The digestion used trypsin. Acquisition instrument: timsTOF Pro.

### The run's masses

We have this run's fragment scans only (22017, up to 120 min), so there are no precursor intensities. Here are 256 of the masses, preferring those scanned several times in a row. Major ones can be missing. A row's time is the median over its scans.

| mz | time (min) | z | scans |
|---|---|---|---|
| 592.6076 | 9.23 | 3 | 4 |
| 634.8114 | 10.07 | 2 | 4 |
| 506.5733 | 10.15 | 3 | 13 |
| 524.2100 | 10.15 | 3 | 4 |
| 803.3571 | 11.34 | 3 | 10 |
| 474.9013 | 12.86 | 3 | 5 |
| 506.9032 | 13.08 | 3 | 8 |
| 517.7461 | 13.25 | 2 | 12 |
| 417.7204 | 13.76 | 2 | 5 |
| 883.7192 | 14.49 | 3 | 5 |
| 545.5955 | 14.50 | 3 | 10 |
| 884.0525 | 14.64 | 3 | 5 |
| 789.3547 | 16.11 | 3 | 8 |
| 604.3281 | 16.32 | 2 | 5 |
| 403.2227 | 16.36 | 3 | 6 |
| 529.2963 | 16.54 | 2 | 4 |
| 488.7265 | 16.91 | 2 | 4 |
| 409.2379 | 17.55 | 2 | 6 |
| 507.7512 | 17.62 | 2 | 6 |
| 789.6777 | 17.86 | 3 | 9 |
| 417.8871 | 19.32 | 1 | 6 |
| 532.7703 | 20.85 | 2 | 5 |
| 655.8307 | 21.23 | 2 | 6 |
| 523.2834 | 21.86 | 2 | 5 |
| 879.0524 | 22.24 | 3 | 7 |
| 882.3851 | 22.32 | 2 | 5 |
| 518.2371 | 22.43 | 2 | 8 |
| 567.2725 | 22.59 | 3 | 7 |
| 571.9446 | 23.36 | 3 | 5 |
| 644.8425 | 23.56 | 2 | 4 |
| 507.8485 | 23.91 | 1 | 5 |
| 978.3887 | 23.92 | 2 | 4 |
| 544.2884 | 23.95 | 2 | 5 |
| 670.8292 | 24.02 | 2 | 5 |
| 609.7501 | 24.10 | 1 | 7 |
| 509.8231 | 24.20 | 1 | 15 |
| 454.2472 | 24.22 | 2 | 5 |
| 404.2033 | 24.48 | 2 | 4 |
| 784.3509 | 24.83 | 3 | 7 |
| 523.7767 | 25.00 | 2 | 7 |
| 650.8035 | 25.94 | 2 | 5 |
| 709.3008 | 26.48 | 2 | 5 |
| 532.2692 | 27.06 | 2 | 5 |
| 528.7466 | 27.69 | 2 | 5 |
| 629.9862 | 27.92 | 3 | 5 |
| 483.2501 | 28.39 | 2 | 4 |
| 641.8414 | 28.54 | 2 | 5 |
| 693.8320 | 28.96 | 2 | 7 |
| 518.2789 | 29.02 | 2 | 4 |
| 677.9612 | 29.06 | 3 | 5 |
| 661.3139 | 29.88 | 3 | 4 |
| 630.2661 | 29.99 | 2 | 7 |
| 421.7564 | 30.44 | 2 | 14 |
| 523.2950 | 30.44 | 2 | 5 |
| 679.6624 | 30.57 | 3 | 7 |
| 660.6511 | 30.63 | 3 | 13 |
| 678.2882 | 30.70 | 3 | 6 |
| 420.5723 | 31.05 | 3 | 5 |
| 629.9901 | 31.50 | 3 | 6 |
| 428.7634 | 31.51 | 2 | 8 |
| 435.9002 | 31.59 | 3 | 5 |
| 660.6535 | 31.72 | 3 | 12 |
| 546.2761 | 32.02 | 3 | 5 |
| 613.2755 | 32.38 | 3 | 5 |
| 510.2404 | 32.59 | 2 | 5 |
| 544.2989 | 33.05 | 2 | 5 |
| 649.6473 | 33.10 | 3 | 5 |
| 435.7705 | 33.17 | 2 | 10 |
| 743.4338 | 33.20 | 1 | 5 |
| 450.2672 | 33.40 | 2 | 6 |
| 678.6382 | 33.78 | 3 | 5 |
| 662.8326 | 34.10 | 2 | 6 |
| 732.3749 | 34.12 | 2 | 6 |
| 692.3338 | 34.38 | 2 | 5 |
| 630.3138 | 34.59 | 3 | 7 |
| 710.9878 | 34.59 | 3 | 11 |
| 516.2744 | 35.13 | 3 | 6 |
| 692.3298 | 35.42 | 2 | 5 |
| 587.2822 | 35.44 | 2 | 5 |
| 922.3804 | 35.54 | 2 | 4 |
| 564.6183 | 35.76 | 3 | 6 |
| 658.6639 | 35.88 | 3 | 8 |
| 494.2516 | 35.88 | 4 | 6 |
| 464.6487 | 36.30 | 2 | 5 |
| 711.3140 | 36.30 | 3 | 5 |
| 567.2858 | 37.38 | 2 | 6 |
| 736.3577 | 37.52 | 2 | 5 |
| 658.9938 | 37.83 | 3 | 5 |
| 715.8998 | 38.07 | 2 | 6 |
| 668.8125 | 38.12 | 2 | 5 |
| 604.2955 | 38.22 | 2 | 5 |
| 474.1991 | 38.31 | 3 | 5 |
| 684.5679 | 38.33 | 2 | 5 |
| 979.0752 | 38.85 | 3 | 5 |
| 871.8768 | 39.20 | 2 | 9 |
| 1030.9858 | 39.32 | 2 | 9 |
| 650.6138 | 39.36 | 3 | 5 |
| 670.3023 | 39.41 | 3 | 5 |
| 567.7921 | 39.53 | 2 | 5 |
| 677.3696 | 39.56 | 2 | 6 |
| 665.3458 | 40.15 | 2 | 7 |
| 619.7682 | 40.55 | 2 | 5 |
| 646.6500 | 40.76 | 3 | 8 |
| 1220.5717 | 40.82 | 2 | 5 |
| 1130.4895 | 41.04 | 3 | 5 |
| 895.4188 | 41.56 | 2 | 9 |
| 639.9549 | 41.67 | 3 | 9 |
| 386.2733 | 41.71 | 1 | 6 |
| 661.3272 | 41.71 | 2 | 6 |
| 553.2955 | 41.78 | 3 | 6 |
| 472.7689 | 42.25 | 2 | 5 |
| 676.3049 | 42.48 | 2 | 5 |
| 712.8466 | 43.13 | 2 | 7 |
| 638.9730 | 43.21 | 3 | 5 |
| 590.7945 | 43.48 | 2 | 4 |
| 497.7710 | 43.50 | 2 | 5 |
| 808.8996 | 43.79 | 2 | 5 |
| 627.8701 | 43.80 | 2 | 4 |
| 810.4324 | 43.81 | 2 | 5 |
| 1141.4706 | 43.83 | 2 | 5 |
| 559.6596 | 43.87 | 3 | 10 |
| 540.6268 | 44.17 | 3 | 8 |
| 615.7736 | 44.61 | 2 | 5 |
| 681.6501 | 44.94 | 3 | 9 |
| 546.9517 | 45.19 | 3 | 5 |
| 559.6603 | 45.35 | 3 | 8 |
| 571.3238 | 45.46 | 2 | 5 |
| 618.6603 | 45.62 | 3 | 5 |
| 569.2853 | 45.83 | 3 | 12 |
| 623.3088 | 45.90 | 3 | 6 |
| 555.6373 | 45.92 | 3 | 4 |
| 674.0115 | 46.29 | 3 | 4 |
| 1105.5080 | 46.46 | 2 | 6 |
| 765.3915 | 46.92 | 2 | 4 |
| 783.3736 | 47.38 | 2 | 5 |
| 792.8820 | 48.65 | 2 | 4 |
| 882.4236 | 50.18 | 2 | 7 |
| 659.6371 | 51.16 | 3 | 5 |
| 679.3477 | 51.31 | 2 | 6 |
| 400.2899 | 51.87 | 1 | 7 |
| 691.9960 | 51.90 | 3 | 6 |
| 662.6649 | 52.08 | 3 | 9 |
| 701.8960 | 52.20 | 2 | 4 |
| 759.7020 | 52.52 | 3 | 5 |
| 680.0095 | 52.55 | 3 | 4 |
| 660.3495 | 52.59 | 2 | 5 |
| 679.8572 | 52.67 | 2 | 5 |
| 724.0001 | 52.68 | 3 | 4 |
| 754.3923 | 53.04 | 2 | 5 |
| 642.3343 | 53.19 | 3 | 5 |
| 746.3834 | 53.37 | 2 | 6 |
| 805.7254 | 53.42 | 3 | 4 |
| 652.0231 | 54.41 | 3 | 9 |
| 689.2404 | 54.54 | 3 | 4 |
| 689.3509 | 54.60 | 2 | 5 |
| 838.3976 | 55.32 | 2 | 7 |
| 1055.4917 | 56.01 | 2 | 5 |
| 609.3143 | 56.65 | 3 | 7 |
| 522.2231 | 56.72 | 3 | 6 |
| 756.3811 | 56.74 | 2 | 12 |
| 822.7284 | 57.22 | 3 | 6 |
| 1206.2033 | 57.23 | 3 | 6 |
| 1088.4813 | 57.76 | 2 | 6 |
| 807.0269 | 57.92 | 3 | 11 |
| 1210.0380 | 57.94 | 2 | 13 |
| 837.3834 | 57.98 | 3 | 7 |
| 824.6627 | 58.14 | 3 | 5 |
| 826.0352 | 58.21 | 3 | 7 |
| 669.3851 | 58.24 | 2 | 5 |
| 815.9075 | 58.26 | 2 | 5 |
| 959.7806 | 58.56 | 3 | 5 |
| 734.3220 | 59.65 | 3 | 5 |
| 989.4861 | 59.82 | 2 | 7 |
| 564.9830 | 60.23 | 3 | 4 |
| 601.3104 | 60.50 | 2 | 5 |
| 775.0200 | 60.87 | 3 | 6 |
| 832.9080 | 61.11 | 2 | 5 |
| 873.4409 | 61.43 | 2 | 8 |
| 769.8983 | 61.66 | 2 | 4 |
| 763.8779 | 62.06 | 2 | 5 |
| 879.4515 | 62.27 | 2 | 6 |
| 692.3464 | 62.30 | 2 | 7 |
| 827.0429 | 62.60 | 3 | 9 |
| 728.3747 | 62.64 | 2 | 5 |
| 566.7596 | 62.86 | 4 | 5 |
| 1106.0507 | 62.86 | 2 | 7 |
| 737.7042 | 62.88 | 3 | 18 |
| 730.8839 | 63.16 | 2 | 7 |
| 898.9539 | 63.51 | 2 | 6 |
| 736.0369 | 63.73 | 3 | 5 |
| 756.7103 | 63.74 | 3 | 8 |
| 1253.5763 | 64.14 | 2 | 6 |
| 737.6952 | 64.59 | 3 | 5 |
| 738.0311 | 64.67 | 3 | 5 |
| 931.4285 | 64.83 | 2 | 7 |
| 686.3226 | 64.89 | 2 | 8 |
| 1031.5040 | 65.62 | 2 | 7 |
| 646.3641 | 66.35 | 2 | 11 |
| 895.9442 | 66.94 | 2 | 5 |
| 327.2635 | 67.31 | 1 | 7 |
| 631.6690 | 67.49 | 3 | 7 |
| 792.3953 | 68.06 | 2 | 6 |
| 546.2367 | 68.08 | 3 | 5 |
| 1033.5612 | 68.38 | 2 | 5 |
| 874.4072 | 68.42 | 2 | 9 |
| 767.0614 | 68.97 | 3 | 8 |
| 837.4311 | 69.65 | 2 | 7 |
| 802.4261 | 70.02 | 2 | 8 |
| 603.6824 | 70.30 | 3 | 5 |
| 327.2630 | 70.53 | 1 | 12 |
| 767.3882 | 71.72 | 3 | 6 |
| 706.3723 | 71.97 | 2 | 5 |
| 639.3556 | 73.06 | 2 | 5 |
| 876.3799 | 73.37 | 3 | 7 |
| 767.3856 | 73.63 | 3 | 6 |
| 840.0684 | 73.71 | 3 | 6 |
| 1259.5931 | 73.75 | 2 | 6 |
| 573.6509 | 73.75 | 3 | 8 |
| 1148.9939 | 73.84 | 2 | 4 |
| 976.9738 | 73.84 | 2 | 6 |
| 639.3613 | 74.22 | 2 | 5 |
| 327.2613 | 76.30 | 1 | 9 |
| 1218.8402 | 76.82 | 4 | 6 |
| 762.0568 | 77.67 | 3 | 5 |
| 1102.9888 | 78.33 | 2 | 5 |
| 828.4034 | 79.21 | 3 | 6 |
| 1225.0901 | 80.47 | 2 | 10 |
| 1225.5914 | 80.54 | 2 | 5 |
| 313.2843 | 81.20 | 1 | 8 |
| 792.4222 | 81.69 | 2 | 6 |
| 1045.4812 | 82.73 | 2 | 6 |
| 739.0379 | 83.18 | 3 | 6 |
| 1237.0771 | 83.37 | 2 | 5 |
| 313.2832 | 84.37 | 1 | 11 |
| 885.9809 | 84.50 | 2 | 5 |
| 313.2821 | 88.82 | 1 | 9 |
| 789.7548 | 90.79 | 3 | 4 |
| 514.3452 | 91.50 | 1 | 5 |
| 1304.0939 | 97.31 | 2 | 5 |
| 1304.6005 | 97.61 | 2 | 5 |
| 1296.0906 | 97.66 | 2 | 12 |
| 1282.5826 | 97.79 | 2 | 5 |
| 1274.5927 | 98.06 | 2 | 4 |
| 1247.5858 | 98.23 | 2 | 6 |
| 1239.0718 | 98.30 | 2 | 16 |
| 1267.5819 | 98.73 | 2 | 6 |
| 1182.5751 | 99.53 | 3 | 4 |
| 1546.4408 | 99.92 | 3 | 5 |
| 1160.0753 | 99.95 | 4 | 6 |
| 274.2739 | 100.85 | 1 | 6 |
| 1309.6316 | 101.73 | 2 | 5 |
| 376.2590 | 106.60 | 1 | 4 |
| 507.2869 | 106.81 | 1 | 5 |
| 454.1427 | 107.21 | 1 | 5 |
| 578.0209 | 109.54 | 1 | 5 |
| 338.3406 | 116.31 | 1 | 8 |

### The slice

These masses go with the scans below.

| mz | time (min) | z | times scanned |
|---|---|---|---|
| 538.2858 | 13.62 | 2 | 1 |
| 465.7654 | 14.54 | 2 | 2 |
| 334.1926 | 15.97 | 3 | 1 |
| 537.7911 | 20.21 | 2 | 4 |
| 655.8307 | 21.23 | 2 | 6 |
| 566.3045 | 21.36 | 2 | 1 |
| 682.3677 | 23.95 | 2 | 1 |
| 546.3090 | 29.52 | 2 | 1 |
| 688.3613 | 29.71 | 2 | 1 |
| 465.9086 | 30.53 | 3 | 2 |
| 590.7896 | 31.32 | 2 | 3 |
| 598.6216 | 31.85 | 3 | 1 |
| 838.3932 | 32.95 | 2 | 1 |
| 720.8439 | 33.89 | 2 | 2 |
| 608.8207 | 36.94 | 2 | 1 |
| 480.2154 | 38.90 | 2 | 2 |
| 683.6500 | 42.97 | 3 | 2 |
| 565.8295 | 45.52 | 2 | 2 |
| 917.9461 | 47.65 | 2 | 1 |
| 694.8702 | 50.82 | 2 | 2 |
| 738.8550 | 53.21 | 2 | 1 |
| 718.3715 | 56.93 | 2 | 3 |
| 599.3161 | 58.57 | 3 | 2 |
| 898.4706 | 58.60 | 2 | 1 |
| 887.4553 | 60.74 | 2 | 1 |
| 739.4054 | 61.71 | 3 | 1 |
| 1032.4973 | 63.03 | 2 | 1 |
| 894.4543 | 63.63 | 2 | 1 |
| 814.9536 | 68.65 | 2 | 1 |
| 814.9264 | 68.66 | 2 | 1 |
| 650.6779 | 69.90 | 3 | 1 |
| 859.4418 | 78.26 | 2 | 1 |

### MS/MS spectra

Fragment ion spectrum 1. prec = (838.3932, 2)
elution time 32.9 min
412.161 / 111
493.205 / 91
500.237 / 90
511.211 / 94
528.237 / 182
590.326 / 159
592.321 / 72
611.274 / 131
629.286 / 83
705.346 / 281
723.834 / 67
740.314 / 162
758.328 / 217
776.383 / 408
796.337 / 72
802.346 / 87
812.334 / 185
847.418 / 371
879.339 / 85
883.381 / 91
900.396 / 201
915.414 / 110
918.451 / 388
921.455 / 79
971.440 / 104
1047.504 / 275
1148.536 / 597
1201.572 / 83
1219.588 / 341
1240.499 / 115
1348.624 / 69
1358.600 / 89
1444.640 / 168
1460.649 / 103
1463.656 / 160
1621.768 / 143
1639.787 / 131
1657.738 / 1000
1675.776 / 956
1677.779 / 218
Explained peaks:
590.326	y5
705.346	y6 +D
776.383	y7 +A
847.418	y8 +A
918.451	y9 +A
1047.504	y10 +E
1148.536	y11 +T
1219.588	y12 +A
1348.624	y13 +E
528.237	b6
629.286	b7 +T
758.328	b8 +E
900.396	b10 +AA
971.440	b11 +A
1201.572	y12-H2O
1444.640	y14-H2O
511.211	b6-NH3
611.274	b7-H2O
740.314	b8-H2O
812.334	b9-NH3
883.381	b10-NH3
1675.776	precursor
Proposed peptides:
* GGVNEATEAAADSQSIR - very high

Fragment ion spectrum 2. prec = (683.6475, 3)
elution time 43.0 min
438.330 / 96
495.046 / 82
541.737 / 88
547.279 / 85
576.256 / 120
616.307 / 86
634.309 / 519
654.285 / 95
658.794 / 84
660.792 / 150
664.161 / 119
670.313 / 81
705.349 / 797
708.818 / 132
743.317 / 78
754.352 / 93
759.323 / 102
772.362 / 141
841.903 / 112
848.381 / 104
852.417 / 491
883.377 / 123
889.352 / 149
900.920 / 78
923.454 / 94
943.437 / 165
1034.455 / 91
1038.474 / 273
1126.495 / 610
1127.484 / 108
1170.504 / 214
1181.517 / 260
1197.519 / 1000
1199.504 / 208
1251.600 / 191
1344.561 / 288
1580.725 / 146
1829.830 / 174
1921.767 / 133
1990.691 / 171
Explained peaks:
547.279	y5
634.309	y6 +S
705.349	y7 +A
852.417	y8 +F
923.454	y9 +A
1038.474	y10 +D
1580.725	y14
943.437	y17++ +GFT
754.352	b6
883.377	b7 +E
1126.495	b9 +QD
1197.519	b10 +A
1344.561	b11 +F
616.307	y6-H2O
743.317	b13-NH3++
Proposed peptides:
* YGFTREEQDAFASASQNK - very high

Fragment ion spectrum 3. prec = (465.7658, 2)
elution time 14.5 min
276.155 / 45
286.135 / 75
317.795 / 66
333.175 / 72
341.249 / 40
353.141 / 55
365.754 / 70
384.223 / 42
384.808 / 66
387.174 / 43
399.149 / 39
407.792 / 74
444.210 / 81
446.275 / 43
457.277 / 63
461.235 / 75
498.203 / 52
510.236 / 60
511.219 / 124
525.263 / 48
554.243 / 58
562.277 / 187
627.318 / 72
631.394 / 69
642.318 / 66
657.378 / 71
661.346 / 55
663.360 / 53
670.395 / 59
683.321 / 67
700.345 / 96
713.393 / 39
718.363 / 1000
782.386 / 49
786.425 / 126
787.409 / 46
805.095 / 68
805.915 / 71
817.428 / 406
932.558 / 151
Explained peaks:
276.155	y2 +EK
333.175	y3 +G
461.235	y4 +Q
562.277	y5 +T
661.346	y6 +V
718.363	y7 +G
817.428	y8 +V
444.210	y4-NH3
700.345	y7-H2O
Proposed peptides:
* LVGVTQGEK - very high

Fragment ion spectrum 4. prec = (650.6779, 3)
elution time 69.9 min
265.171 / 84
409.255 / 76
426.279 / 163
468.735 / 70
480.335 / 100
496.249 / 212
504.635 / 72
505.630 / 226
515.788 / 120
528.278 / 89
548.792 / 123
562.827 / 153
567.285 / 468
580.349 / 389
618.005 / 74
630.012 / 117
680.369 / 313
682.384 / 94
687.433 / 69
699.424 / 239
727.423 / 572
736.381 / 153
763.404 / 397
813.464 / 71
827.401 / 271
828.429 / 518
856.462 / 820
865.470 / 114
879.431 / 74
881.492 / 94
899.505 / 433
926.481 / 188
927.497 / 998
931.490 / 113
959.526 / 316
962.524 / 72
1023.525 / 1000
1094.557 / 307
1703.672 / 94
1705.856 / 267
Explained peaks:
496.249	y4
567.285	y5 +A
680.369	y6 +L
827.401	y7 +M(+15.99)
926.481	y8 +V
1023.525	y9 +P
1094.557	y10 +A
426.279	b3 +(+57.02)-RLV
580.349	b5 +PG
727.423	b6 +F
856.462	b7 +E
927.497	b8 +A
763.404	y7-CH4SO
959.526	y9-CH4SO
409.255	b3-NH3
699.424	a6
899.505	a8
528.278	internal PVM(+15.99)LA
Proposed peptides:
* (+57.02)-RLVPGFEAPVM(+15.99)LAYSAR - moderate

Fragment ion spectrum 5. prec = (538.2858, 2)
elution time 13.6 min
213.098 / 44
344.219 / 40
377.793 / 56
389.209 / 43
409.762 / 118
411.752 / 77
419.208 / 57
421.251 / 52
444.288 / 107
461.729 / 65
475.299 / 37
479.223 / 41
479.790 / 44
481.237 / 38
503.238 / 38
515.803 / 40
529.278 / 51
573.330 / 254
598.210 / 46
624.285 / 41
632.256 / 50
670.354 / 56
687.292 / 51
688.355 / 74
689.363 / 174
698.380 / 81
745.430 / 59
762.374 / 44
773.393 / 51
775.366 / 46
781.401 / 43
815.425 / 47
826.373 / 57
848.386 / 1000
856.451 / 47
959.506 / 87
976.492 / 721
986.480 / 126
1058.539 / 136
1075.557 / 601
Explained peaks:
444.288	y4
573.330	y5 +E
688.355	y6 +D
848.386	y7 +C(+57.02)
976.492	y8 +K
670.354	y6-H2O
529.278	precursor-H2O++
Proposed peptides:
* VKC(+57.02)DELGVR - very high

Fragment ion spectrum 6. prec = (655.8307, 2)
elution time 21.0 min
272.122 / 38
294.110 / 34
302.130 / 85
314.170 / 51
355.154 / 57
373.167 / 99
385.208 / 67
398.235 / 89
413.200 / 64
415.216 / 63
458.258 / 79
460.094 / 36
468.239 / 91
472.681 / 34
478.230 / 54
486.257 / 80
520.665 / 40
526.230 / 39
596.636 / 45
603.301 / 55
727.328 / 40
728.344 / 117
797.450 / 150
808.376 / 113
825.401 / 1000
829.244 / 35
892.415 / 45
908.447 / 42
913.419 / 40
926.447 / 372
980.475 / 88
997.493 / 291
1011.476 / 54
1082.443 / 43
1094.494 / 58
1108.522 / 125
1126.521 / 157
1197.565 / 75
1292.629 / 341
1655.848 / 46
Explained peaks: no assignments
Proposed peptides: unknown

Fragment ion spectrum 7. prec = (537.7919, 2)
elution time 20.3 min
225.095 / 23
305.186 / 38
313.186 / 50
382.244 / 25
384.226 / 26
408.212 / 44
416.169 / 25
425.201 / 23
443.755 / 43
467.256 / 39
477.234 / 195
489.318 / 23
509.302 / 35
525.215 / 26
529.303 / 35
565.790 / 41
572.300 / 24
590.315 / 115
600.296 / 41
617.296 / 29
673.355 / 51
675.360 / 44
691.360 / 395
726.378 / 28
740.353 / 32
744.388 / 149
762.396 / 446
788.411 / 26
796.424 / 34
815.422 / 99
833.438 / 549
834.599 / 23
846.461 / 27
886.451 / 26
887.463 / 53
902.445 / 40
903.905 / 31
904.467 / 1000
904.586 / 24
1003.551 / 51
Explained peaks:
305.186	y3 +ASK
477.234	y5 +GD
590.315	y6 +L
691.360	y7 +T
762.396	y8 +A
833.438	y9 +A
904.467	y10 +A
1003.551	y11 +V
313.186	b4
384.226	b5 +A
572.300	y6-H2O
673.355	y7-H2O
744.388	y8-H2O
815.422	y9-H2O
408.212	y9-H2O++
886.451	y10-H2O
887.463	y10-NH3
467.256	b6-H2O
Proposed peptides:
* AVAAATLGDASK - very high

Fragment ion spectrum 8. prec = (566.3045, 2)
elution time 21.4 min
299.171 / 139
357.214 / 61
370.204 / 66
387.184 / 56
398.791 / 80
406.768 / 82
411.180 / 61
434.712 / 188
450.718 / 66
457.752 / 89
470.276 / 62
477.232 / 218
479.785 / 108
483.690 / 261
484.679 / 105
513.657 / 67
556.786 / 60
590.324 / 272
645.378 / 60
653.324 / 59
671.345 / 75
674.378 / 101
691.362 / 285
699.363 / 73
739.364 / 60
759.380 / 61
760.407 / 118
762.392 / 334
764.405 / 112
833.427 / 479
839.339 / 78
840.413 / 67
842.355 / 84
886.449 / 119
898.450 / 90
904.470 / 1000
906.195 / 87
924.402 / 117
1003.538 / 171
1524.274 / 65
Relative to scan 7, the neutral mass is about 57.03 Da heavier. Recurring here: that scan's y5, y6, y7, y8, y9, y10 and y11. Shifted by that mass: that scan's b4 to 370.204.
Explained peaks:
477.232	y5
590.324	y6 +L
691.362	y7 +T
762.392	y8 +A
833.427	y9 +A
904.470	y10 +A
1003.538	y11 +V
299.171	b3 +(+57.02)-AVA
370.204	b4 +A
898.450	b10
886.449	y10-H2O
357.214	internal AATL
387.184	internal TLGD
Proposed peptides:
* (+57.02)-AVAAATLGDASK - high

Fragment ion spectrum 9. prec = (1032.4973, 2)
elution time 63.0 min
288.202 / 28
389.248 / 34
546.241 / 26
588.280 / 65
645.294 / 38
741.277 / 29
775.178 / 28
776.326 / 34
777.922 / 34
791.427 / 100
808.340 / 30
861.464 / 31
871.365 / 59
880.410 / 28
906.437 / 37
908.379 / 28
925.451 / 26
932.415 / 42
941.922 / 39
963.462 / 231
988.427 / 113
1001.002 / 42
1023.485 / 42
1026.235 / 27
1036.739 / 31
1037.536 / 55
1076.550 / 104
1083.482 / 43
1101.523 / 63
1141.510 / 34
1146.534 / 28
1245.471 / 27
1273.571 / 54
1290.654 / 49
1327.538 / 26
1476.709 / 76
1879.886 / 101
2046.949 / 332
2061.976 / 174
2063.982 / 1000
Explained peaks:
288.202	y2 +LR
389.248	y3 +T
791.427	y7
906.437	y8 +D
963.462	y9 +G
1076.550	y10 +L
1290.654	y12 +DV
1476.709	y14 +GE
1879.886	y17 +M(+15.99)QQ
588.280	b5
645.294	b6 +G
988.427	b9 +EDV
1101.523	b10 +L
1273.571	b12 +GD
871.365	b8-H2O
1141.510	b11-NH3
1023.485	precursor-H2O++
2063.982	precursor
Proposed peptides:
* ALM(+15.99)QQGEDVLGDSDLSTLR - very high

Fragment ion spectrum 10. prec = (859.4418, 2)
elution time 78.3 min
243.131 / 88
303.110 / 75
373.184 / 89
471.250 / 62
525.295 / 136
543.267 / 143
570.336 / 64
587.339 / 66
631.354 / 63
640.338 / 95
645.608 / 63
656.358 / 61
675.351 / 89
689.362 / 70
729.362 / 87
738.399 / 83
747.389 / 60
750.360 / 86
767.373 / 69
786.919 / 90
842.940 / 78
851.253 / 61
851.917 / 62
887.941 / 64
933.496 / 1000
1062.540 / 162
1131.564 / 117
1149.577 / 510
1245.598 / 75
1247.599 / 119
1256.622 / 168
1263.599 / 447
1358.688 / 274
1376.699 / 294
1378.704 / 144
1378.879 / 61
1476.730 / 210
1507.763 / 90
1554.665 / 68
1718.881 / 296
Explained peaks:
933.496	y8
1062.540	y9 +E
1149.577	y10 +S
1263.599	y11 +N
1376.699	y12 +L
738.399	y13++ +V
243.131	b2 +EL
656.358	b6
1256.622	b11
1131.564	y10-H2O
1245.598	y11-H2O
1358.688	y12-H2O
373.184	internal PFQ
Proposed peptides:
* ELVLNSEPFQVLDSK - high

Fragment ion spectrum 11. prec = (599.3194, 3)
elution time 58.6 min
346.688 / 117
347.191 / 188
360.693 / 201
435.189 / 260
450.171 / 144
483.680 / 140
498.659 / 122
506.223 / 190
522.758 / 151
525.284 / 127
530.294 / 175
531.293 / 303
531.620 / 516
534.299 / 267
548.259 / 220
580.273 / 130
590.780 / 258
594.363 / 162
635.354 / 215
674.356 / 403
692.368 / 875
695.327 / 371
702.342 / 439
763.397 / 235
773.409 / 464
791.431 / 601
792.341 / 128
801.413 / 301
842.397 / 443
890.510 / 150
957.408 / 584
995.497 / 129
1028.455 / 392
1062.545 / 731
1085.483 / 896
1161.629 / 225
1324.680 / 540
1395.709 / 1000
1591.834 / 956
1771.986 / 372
Explained peaks:
534.299	y5
635.354	y6 +T
692.368	y7 +G
346.688	y7++
791.431	y8 +V
890.510	y9 +V
1062.545	y11 +GD
1161.629	y12 +V
1324.680	y13 +Y
1395.709	y14 +A
1591.834	y16 +PV
674.356	y7-H2O
773.409	b8-H2O
435.189	internal YVGD
530.294	internal PVAYV
Proposed peptides:
* GFPVAYVGDVVGTGSSRK - very high

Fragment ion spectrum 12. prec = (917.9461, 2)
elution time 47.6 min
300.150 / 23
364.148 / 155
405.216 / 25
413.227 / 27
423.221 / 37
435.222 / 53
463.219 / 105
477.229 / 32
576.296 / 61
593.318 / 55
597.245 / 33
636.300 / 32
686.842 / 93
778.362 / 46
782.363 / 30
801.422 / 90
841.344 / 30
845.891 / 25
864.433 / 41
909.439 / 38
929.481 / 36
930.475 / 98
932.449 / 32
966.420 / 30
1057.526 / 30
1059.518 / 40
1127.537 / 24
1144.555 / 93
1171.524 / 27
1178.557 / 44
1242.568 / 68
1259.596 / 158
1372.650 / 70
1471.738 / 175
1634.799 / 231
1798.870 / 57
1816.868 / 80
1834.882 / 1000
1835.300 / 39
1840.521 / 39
Explained peaks:
423.221	y3 +EFK
593.318	y5 +AV
801.422	y7 +HA
929.481	y9 +GA
1057.526	y10 +Q
1144.555	y11 +S
1259.596	y12 +D
1372.650	y13 +I
686.842	y13++
1471.738	y14 +V
1634.799	y15 +Y
364.148	b3 +AEY
463.219	b4 +V
576.296	b5 +I
778.362	b7 +DS
1171.524	b11
1242.568	b12 +A
405.216	y3-H2O
1127.537	y11-NH3
435.222	a4
909.439	precursor-NH3++
1834.882	precursor
Proposed peptides:
* AEYVIDSQGAHAAVEFK - very high

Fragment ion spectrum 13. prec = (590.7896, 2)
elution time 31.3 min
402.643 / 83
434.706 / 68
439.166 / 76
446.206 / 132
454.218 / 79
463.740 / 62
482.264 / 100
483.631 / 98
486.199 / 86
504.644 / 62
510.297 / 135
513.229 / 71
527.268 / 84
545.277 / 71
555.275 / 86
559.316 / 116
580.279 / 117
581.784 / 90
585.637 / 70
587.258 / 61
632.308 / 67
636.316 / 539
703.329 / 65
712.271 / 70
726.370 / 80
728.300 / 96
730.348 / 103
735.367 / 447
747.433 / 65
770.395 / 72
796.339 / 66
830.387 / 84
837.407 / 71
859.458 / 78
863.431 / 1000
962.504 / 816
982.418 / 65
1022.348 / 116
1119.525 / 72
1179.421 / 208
Explained peaks:
636.316	y5
735.367	y6 +V
863.431	y7 +Q
962.504	y8 +V
555.275	y9++ +M(+15.99)
446.206	b4
545.277	b5 +V
730.348	b7 +GQ
527.268	b5-H2O
581.784	precursor-H2O++
Proposed peptides:
* AM(+15.99)VQVGQFER - very high

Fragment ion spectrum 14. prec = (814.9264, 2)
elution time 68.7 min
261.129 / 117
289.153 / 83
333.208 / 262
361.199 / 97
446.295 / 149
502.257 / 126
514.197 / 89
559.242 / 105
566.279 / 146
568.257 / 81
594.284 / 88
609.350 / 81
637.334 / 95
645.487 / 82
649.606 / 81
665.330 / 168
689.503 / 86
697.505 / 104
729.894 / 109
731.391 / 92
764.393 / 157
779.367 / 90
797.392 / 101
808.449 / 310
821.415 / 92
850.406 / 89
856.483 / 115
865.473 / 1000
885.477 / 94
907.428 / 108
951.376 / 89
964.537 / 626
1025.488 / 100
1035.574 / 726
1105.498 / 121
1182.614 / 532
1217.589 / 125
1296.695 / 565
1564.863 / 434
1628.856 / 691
Explained peaks:
333.208	y3 +VSK
446.295	y4 +L
609.350	y5 +Y
808.449	y8 +GAA
865.473	y9 +G
964.537	y10 +V
1035.574	y11 +A
1182.614	y12 +M(+15.99)
729.894	y14++ +YL
594.284	b5
665.330	b6 +A
764.393	b7 +V
821.415	b8 +G
885.477	b10-CH4SO
637.334	a6
1628.856	precursor
Proposed peptides:
* AVYLM(+15.99)AVGGAAYLVSK - very high

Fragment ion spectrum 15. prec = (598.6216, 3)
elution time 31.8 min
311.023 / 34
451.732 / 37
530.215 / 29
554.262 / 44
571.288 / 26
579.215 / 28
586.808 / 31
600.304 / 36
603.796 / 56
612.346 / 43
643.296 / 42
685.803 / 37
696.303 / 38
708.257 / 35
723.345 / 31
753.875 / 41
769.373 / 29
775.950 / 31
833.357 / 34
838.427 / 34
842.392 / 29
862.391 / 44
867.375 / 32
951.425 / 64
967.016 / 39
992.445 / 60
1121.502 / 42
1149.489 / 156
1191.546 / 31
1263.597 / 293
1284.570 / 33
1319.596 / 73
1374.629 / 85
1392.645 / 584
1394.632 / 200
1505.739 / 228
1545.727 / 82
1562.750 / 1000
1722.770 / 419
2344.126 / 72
Explained peaks:
696.303	y5
951.425	y8 +PGT
554.262	y9++ +R
603.796	y10++ +V
1263.597	y11 +G
1392.645	y12 +E
1505.739	y13 +I
1562.750	y14 +G
1722.770	y15 +C(+57.02)
1374.629	y12-H2O
1545.727	y14-NH3
579.215	internal PGTYC(+57.02)
708.257	internal PGTYC(+57.02)E
Proposed peptides:
* AC(+57.02)GIEGVRPGTYC(+57.02)EPK - high

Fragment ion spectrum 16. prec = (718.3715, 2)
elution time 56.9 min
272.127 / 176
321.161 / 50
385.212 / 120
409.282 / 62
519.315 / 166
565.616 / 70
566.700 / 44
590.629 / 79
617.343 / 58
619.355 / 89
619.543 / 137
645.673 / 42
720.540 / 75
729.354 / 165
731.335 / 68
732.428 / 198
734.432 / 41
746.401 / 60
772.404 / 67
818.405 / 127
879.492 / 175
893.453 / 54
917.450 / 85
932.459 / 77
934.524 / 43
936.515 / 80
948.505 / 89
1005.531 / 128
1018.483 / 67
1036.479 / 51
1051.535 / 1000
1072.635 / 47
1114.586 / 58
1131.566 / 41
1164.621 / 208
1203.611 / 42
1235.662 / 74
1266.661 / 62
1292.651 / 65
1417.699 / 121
Explained peaks:
519.315	y5
732.428	y7 +NV
879.492	y8 +F
936.515	y9 +G
1051.535	y10 +N(+0.98)
1164.621	y11 +L
1235.662	y12 +A
272.127	b3 +AEA
385.212	b4 +L
917.450	b9
1018.483	b10 +T
1131.566	b11 +I
Proposed peptides:
* AEALN(+0.98)GFNVTIASK - very high

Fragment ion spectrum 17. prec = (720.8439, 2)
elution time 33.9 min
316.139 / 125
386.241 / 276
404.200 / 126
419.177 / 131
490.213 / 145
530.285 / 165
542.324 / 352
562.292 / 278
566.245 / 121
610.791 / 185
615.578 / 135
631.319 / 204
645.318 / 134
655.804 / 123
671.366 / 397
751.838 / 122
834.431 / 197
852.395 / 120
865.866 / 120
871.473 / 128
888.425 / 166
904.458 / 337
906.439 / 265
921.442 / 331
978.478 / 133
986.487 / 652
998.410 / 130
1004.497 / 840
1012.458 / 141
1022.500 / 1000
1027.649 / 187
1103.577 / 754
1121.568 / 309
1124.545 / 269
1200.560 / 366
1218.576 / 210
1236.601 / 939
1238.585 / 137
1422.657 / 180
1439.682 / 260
Explained peaks:
419.177	y4
998.410	y9
386.241	b4
542.324	b6 +GV
671.366	b7 +E
834.431	b8 +Y
921.442	b9 +S
1022.500	b10 +T
1121.568	b11 +V
1236.601	b12 +D
904.458	b9-NH3
1004.497	b10-H2O
1103.577	b11-H2O
1218.576	b12-H2O
645.318	b13-H2O++
Proposed peptides:
* KASVGVEYSTVDAD - very high

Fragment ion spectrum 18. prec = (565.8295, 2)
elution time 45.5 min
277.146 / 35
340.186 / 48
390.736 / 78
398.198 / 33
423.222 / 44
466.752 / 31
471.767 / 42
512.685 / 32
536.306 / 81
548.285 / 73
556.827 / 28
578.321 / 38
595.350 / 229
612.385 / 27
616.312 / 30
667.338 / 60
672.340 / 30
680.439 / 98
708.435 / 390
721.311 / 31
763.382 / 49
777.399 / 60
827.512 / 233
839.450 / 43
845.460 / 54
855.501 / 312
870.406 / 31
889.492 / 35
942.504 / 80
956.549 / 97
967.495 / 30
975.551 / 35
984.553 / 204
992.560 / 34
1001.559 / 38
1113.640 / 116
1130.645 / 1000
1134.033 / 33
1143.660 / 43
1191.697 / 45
Explained peaks:
423.222	y3 +FEK
536.306	y4 +L
595.350	b5
708.435	b6 +L
855.501	b7 +F
984.553	b8 +E
956.549	y8-H2O
578.321	b5-NH3
680.439	a6
827.512	a7
556.827	precursor-H2O++
1130.645	precursor
340.186	internal LPE
Proposed peptides:
* RVLPELFEK - high

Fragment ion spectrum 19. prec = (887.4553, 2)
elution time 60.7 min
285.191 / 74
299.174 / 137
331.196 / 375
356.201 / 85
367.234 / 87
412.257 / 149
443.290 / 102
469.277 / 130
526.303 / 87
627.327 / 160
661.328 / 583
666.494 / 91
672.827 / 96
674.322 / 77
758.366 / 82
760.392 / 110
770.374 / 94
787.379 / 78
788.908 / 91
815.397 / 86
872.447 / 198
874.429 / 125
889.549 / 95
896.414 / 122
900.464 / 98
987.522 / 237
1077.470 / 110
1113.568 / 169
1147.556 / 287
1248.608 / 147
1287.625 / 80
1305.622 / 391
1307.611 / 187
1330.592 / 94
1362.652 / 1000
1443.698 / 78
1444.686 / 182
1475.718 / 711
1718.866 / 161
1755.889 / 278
Explained peaks:
331.196	y3 +PSK
661.328	y6 +GC(+57.02)I
760.392	y7 +V
874.429	y8 +N
987.522	y9 +L
1147.556	y10 +C(+57.02)
1248.608	y11 +T
1305.622	y12 +G
1362.652	y13 +G
1475.718	y14 +L
299.174	b4
412.257	b5 +L
469.277	b6 +G
526.303	b7 +G
787.379	b9 +TC(+57.02)
900.464	b10 +L
1113.568	b12 +NV
1443.698	b15 +GC(+57.02)I
1287.625	y12-H2O
672.827	y13-H2O++
Proposed peptides:
* GAAVLGGTC(+57.02)LNVGC(+57.02)IPSK - very high

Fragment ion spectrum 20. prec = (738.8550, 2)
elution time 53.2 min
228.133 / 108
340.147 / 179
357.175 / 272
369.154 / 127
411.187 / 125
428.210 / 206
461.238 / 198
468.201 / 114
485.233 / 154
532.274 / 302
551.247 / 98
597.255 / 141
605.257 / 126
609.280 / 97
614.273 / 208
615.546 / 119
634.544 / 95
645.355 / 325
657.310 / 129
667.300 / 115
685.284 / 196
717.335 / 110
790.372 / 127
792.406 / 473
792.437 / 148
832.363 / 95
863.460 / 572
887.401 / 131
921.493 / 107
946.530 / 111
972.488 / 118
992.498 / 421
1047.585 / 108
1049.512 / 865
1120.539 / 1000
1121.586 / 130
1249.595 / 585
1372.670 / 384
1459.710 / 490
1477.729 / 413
Explained peaks:
461.238	y4
532.274	y5 +A
645.355	y6 +L
792.406	y7 +F
863.460	y8 +A
992.498	y9 +E
1049.512	y10 +G
1120.539	y11 +A
1249.595	y12 +E
228.133	b2 +NL
357.175	b3 +E
428.210	b4 +A
485.233	b5 +G
614.273	b6 +E
340.147	b3-NH3
411.187	b4-NH3
468.201	b5-NH3
597.255	b6-NH3
667.300	b7-H2O
Proposed peptides:
* NLEAGEAFLAENAK - high

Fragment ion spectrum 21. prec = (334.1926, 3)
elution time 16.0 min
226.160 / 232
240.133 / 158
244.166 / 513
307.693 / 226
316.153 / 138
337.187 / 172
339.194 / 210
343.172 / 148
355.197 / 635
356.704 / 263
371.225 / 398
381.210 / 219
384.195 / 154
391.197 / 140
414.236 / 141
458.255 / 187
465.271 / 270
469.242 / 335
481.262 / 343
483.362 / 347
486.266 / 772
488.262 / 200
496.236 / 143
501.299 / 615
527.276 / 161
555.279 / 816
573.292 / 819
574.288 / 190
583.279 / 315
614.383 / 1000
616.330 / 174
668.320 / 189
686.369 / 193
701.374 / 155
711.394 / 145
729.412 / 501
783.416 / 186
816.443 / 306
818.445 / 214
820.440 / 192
Explained peaks:
244.166	y2 +PK
501.299	y4 +KE
614.383	y5 +I
307.693	y5++
729.412	y6 +D
816.443	y7 +S
465.271	y8++ +L
355.197	y3-H2O
711.394	y6-H2O
356.704	y6-NH3++
371.225	internal IKE
Proposed peptides:
* ALSDIKEPK - very high

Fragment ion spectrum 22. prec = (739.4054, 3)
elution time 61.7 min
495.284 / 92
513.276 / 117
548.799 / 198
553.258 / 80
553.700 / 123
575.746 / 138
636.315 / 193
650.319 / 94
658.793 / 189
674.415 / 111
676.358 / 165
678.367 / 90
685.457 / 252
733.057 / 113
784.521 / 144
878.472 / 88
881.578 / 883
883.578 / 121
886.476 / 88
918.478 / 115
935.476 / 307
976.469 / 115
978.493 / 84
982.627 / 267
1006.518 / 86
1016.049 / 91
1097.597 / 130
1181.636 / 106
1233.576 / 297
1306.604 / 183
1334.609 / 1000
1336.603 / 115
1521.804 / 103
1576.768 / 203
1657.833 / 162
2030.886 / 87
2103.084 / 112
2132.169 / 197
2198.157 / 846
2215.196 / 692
Explained peaks:
676.358	y5
878.472	y7 +TT
935.476	y8 +G
1006.518	y9 +A
513.276	b10++
548.799	b11++ +A
918.478	y8-NH3
1521.804	b16-H2O
733.057	precursor-H2O+++
Proposed peptides:
* RVNVM(+15.99)PLGAAALAGTTYPIQR as its M+1 isotope - high

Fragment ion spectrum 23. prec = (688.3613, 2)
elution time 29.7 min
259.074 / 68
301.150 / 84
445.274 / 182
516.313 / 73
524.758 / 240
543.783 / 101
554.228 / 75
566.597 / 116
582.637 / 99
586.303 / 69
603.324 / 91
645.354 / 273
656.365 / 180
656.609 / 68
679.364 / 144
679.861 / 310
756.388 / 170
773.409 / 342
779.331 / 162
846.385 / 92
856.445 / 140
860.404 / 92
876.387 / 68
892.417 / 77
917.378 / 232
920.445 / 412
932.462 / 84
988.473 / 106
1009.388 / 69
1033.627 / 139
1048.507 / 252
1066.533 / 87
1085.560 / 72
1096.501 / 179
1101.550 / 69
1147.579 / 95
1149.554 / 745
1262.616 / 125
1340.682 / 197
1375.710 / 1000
Explained peaks:
445.274	y5
516.313	y6 +A
645.354	y7 +E
773.409	y8 +Q
920.445	y9 +M(+15.99)
1048.507	y10 +Q
524.758	y10++
1149.554	y11 +T
1262.616	y12 +L
603.324	b5
860.404	b7 +QE
988.473	b9 +AG
1101.550	b10 +I
756.388	y8-NH3
856.445	y9-CH4SO
1085.560	y11-CH4SO
656.365	precursor-CH4SO++
679.364	precursor-H2O++
679.861	precursor-NH3++
Proposed peptides:
* LLTQM(+15.99)QEAGIAGK - very high

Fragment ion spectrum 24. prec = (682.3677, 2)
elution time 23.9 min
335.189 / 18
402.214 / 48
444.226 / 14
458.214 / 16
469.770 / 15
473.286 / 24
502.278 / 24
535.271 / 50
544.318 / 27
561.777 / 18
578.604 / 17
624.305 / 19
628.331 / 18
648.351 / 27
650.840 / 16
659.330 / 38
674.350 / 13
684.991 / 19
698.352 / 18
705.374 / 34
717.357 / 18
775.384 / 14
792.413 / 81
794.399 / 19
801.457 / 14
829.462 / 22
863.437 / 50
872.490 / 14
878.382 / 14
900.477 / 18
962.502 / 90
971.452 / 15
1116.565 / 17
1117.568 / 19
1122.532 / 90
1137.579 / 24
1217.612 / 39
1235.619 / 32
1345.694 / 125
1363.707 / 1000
Explained peaks:
335.189	y3 +STK
535.271	y5 +AE
648.351	y6 +I
705.374	y7 +G
792.413	y8 +S
863.437	y9 +A
962.502	y10 +V
1122.532	y11 +C(+57.02)
561.777	y11++
1235.619	y12 +L
402.214	b3 +KLC(+57.02)
829.462	b8
900.477	b9 +A
1116.565	b11 +ES
1217.612	b12 +T
775.384	y8-NH3
698.352	b7-H2O
801.457	a8
1363.707	precursor
444.226	internal LC(+57.02)VA
1117.568	b11 13C
Proposed peptides:
* KLC(+57.02)VASGIAESTK - very high

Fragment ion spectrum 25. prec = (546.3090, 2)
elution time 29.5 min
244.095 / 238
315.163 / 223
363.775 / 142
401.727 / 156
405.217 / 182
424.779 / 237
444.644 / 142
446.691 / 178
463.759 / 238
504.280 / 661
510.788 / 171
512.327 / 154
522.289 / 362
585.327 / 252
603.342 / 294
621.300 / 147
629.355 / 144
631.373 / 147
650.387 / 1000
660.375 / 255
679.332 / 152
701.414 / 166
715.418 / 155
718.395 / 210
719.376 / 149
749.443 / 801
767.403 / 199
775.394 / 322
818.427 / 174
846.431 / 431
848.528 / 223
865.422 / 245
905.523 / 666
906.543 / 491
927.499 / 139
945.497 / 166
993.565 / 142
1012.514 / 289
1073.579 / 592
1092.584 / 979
Explained peaks:
522.289	y4
650.387	y5 +K
749.443	y6 +V
848.528	y7 +V
510.788	y9++ +DG
244.095	b3 +ADG
846.431	b8
945.497	b9 +V
504.280	y4-H2O
927.499	b9-H2O
Proposed peptides:
* ADGVVKFEVK - very high

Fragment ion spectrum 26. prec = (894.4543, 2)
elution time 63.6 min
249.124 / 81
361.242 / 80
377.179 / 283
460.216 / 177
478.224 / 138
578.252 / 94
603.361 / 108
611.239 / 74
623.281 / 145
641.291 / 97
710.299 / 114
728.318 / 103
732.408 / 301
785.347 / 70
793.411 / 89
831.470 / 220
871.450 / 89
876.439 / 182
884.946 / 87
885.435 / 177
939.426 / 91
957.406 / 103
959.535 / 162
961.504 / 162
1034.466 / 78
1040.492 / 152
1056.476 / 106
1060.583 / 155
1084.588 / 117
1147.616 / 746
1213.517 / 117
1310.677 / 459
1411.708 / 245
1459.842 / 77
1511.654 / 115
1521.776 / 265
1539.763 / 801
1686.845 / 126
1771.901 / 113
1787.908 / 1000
Explained peaks:
361.242	y3 +TLK
603.361	y5 +EI
732.408	y6 +E
831.470	y7 +V
959.535	y8 +Q
1060.583	y9 +T
1147.616	y10 +S
1310.677	y11 +Y
1411.708	y12 +T
1539.763	y13 +Q
1686.845	y14 +F
249.124	b2 +TF
377.179	b3 +Q
478.224	b4 +T
641.291	b5 +Y
728.318	b6 +S
957.406	b8 +TQ
1056.476	b9 +V
1521.776	y13-H2O
460.216	b4-H2O
623.281	b5-H2O
710.299	b6-H2O
939.426	b8-H2O
1511.654	b13-NH3
885.435	precursor-H2O++
Proposed peptides:
* TFQTYSTQVEEITLK - very high

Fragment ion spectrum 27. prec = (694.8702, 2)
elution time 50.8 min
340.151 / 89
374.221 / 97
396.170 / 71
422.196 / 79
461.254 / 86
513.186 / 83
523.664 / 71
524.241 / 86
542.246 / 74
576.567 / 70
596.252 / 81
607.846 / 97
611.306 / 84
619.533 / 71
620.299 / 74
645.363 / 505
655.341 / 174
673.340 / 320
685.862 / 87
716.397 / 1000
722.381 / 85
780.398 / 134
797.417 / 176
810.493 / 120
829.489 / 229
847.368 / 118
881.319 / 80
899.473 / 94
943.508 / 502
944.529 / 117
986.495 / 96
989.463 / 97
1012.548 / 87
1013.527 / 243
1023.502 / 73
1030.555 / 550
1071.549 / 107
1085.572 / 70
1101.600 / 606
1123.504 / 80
Explained peaks:
374.221	y3 +AQR
461.254	y4 +S
645.363	y6 +AI
716.397	y7 +A
829.489	y8 +L
1030.555	y10 +SN
1101.600	y11 +A
607.846	y12++ +I
673.340	b7
1012.548	y10-H2O
1013.527	y10-NH3
655.341	b7-H2O
797.417	b9-H2O
685.862	precursor-H2O++
Proposed peptides:
* SSIASNLAAISAQR - very high

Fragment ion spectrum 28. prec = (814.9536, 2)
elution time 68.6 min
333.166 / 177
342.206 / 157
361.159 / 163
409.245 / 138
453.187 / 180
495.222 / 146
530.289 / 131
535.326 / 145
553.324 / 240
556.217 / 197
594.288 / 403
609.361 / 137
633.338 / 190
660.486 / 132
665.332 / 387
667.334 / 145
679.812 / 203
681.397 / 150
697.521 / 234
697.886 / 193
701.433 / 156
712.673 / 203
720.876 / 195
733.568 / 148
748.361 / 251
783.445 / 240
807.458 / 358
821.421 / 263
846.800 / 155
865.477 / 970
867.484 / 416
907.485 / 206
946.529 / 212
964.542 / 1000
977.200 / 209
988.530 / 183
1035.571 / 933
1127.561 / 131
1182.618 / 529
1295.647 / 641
The same precursor as scan 14 and at about the same time. The peaks in common include scan 14's b5, b6, b8, y5, y9, y10, y11 and y12.
Explained peaks:
609.361	y5
865.477	y9
964.542	y10 +V
1035.571	y11 +A
1182.618	y12 +M(+15.99)
594.288	b5
665.332	b6 +A
821.421	b8 +VG
946.529	y10-H2O
720.876	y14-H2O++
Proposed peptides:
* AVYLM(+15.99)AVGGAAYLVSK - high

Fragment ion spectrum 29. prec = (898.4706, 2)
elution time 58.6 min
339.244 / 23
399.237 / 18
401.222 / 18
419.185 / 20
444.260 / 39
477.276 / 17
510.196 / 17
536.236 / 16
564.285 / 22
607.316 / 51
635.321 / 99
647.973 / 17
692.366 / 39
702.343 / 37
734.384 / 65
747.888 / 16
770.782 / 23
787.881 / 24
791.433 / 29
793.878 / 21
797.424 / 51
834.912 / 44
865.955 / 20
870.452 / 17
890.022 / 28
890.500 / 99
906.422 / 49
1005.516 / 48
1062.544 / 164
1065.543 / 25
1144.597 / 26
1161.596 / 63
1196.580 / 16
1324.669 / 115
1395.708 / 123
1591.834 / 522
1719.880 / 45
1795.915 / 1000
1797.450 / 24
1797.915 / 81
Same neutral mass as scan 11, at another charge and at about the same time. The peaks in common include that scan's y7, y8, y9, y11, y13, y14 and y16.
Explained peaks:
477.276	y4
692.366	y7 +GTG
791.433	y8 +V
890.500	y9 +V
1062.544	y11 +GD
1324.669	y13 +YV
1395.708	y14 +A
747.888	y15++ +V
1591.834	y16 +P
401.222	b4
635.321	b6 +AY
734.384	b7 +V
906.422	b9 +GD
1005.516	b10 +V
1161.596	b12 +VG
1144.597	y12-NH3
1795.915	precursor
Proposed peptides:
* GFPVAYVGDVVGTGSSRK - very high

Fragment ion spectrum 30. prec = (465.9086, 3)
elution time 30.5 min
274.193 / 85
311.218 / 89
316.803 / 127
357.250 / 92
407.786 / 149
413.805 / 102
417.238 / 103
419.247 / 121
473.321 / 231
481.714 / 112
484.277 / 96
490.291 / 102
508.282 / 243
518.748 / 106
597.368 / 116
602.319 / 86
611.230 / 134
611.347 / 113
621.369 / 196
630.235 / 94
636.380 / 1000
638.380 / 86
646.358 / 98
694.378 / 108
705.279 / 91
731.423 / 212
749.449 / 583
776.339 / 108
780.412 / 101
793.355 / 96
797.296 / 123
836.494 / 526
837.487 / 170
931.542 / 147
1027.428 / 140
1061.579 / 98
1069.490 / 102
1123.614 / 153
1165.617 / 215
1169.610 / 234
Explained peaks:
473.321	y4
636.380	y5 +Y
836.494	y7 +SI
1165.617	y10 +DDV
Proposed peptides:
* ETDDVSIYAVRK - high

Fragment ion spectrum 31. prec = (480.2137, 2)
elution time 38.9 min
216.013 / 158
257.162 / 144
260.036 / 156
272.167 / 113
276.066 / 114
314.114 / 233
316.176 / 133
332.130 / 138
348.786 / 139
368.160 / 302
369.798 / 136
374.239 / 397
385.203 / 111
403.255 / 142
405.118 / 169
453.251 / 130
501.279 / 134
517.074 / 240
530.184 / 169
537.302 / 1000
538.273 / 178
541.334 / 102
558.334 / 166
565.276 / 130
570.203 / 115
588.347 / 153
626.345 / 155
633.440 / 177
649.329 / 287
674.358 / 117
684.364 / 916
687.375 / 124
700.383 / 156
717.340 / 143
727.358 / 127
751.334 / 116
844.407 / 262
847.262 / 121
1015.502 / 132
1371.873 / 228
Explained peaks:
374.239	y4
537.302	y5 +Y
684.364	y6 +F
844.407	y7 +C(+57.02)
276.066	b2 +DC(+57.02)
405.118	b3-H2O
368.160	internal FYG
Proposed peptides:
* DC(+57.02)FYGIGK - very high

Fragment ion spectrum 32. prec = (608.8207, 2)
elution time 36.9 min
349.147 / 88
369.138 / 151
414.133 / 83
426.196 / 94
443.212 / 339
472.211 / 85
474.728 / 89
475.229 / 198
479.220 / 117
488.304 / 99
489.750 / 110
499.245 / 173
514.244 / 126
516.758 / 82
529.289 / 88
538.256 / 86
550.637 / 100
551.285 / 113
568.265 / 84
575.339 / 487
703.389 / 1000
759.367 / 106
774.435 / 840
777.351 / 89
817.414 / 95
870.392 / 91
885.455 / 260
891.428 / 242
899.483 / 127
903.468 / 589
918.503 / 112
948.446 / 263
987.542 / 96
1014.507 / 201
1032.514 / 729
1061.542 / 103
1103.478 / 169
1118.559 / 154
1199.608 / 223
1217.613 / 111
Explained peaks:
488.304	y4
575.339	y5 +S
703.389	y7 +GA
774.435	y8 +A
903.468	y9 +E
1032.514	y10 +E
516.758	y10++
443.212	b4
514.244	b5 +A
885.455	y9-H2O
1014.507	y10-H2O
Proposed peptides:
* ALEEAGASVELK - very high

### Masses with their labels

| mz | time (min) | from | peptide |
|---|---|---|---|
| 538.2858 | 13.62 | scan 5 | VKC(+57.02)DELGVR |
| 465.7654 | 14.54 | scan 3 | LVGVTQGEK |
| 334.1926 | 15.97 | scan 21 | ALSDIKEPK |
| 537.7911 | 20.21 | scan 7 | AVAAATLGDASK |
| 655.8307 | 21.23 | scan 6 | unknown |
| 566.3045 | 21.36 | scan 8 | (+57.02)-AVAAATLGDASK |
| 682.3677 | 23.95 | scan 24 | KLC(+57.02)VASGIAESTK |
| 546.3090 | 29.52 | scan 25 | ADGVVKFEVK |
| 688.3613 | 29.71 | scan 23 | LLTQM(+15.99)QEAGIAGK |
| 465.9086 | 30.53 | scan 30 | ETDDVSIYAVRK |
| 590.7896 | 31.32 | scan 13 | AM(+15.99)VQVGQFER |
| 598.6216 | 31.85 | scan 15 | AC(+57.02)GIEGVRPGTYC(+57.02)EPK |
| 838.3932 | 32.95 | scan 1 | GGVNEATEAAADSQSIR |
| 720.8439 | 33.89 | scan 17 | KASVGVEYSTVDAD |
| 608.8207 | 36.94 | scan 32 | ALEEAGASVELK |
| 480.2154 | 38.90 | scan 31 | DC(+57.02)FYGIGK |
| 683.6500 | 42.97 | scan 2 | YGFTREEQDAFASASQNK |
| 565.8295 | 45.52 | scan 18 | RVLPELFEK |
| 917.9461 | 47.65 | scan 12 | AEYVIDSQGAHAAVEFK |
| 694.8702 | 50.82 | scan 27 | SSIASNLAAISAQR |
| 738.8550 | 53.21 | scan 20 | NLEAGEAFLAENAK |
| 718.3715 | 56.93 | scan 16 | AEALN(+0.98)GFNVTIASK |
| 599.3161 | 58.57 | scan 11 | GFPVAYVGDVVGTGSSRK |
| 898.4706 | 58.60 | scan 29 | GFPVAYVGDVVGTGSSRK |
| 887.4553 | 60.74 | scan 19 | GAAVLGGTC(+57.02)LNVGC(+57.02)IPSK |
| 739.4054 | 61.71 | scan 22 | RVNVM(+15.99)PLGAAALAGTTYPIQR as its M+1 isotope |
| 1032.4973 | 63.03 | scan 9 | ALM(+15.99)QQGEDVLGDSDLSTLR |
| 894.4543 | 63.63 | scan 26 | TFQTYSTQVEEITLK |
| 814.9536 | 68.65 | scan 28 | AVYLM(+15.99)AVGGAAYLVSK |
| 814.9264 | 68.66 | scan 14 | AVYLM(+15.99)AVGGAAYLVSK |
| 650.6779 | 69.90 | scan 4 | (+57.02)-RLVPGFEAPVM(+15.99)LAYSAR (uncertain) |
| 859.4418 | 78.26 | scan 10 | ELVLNSEPFQVLDSK |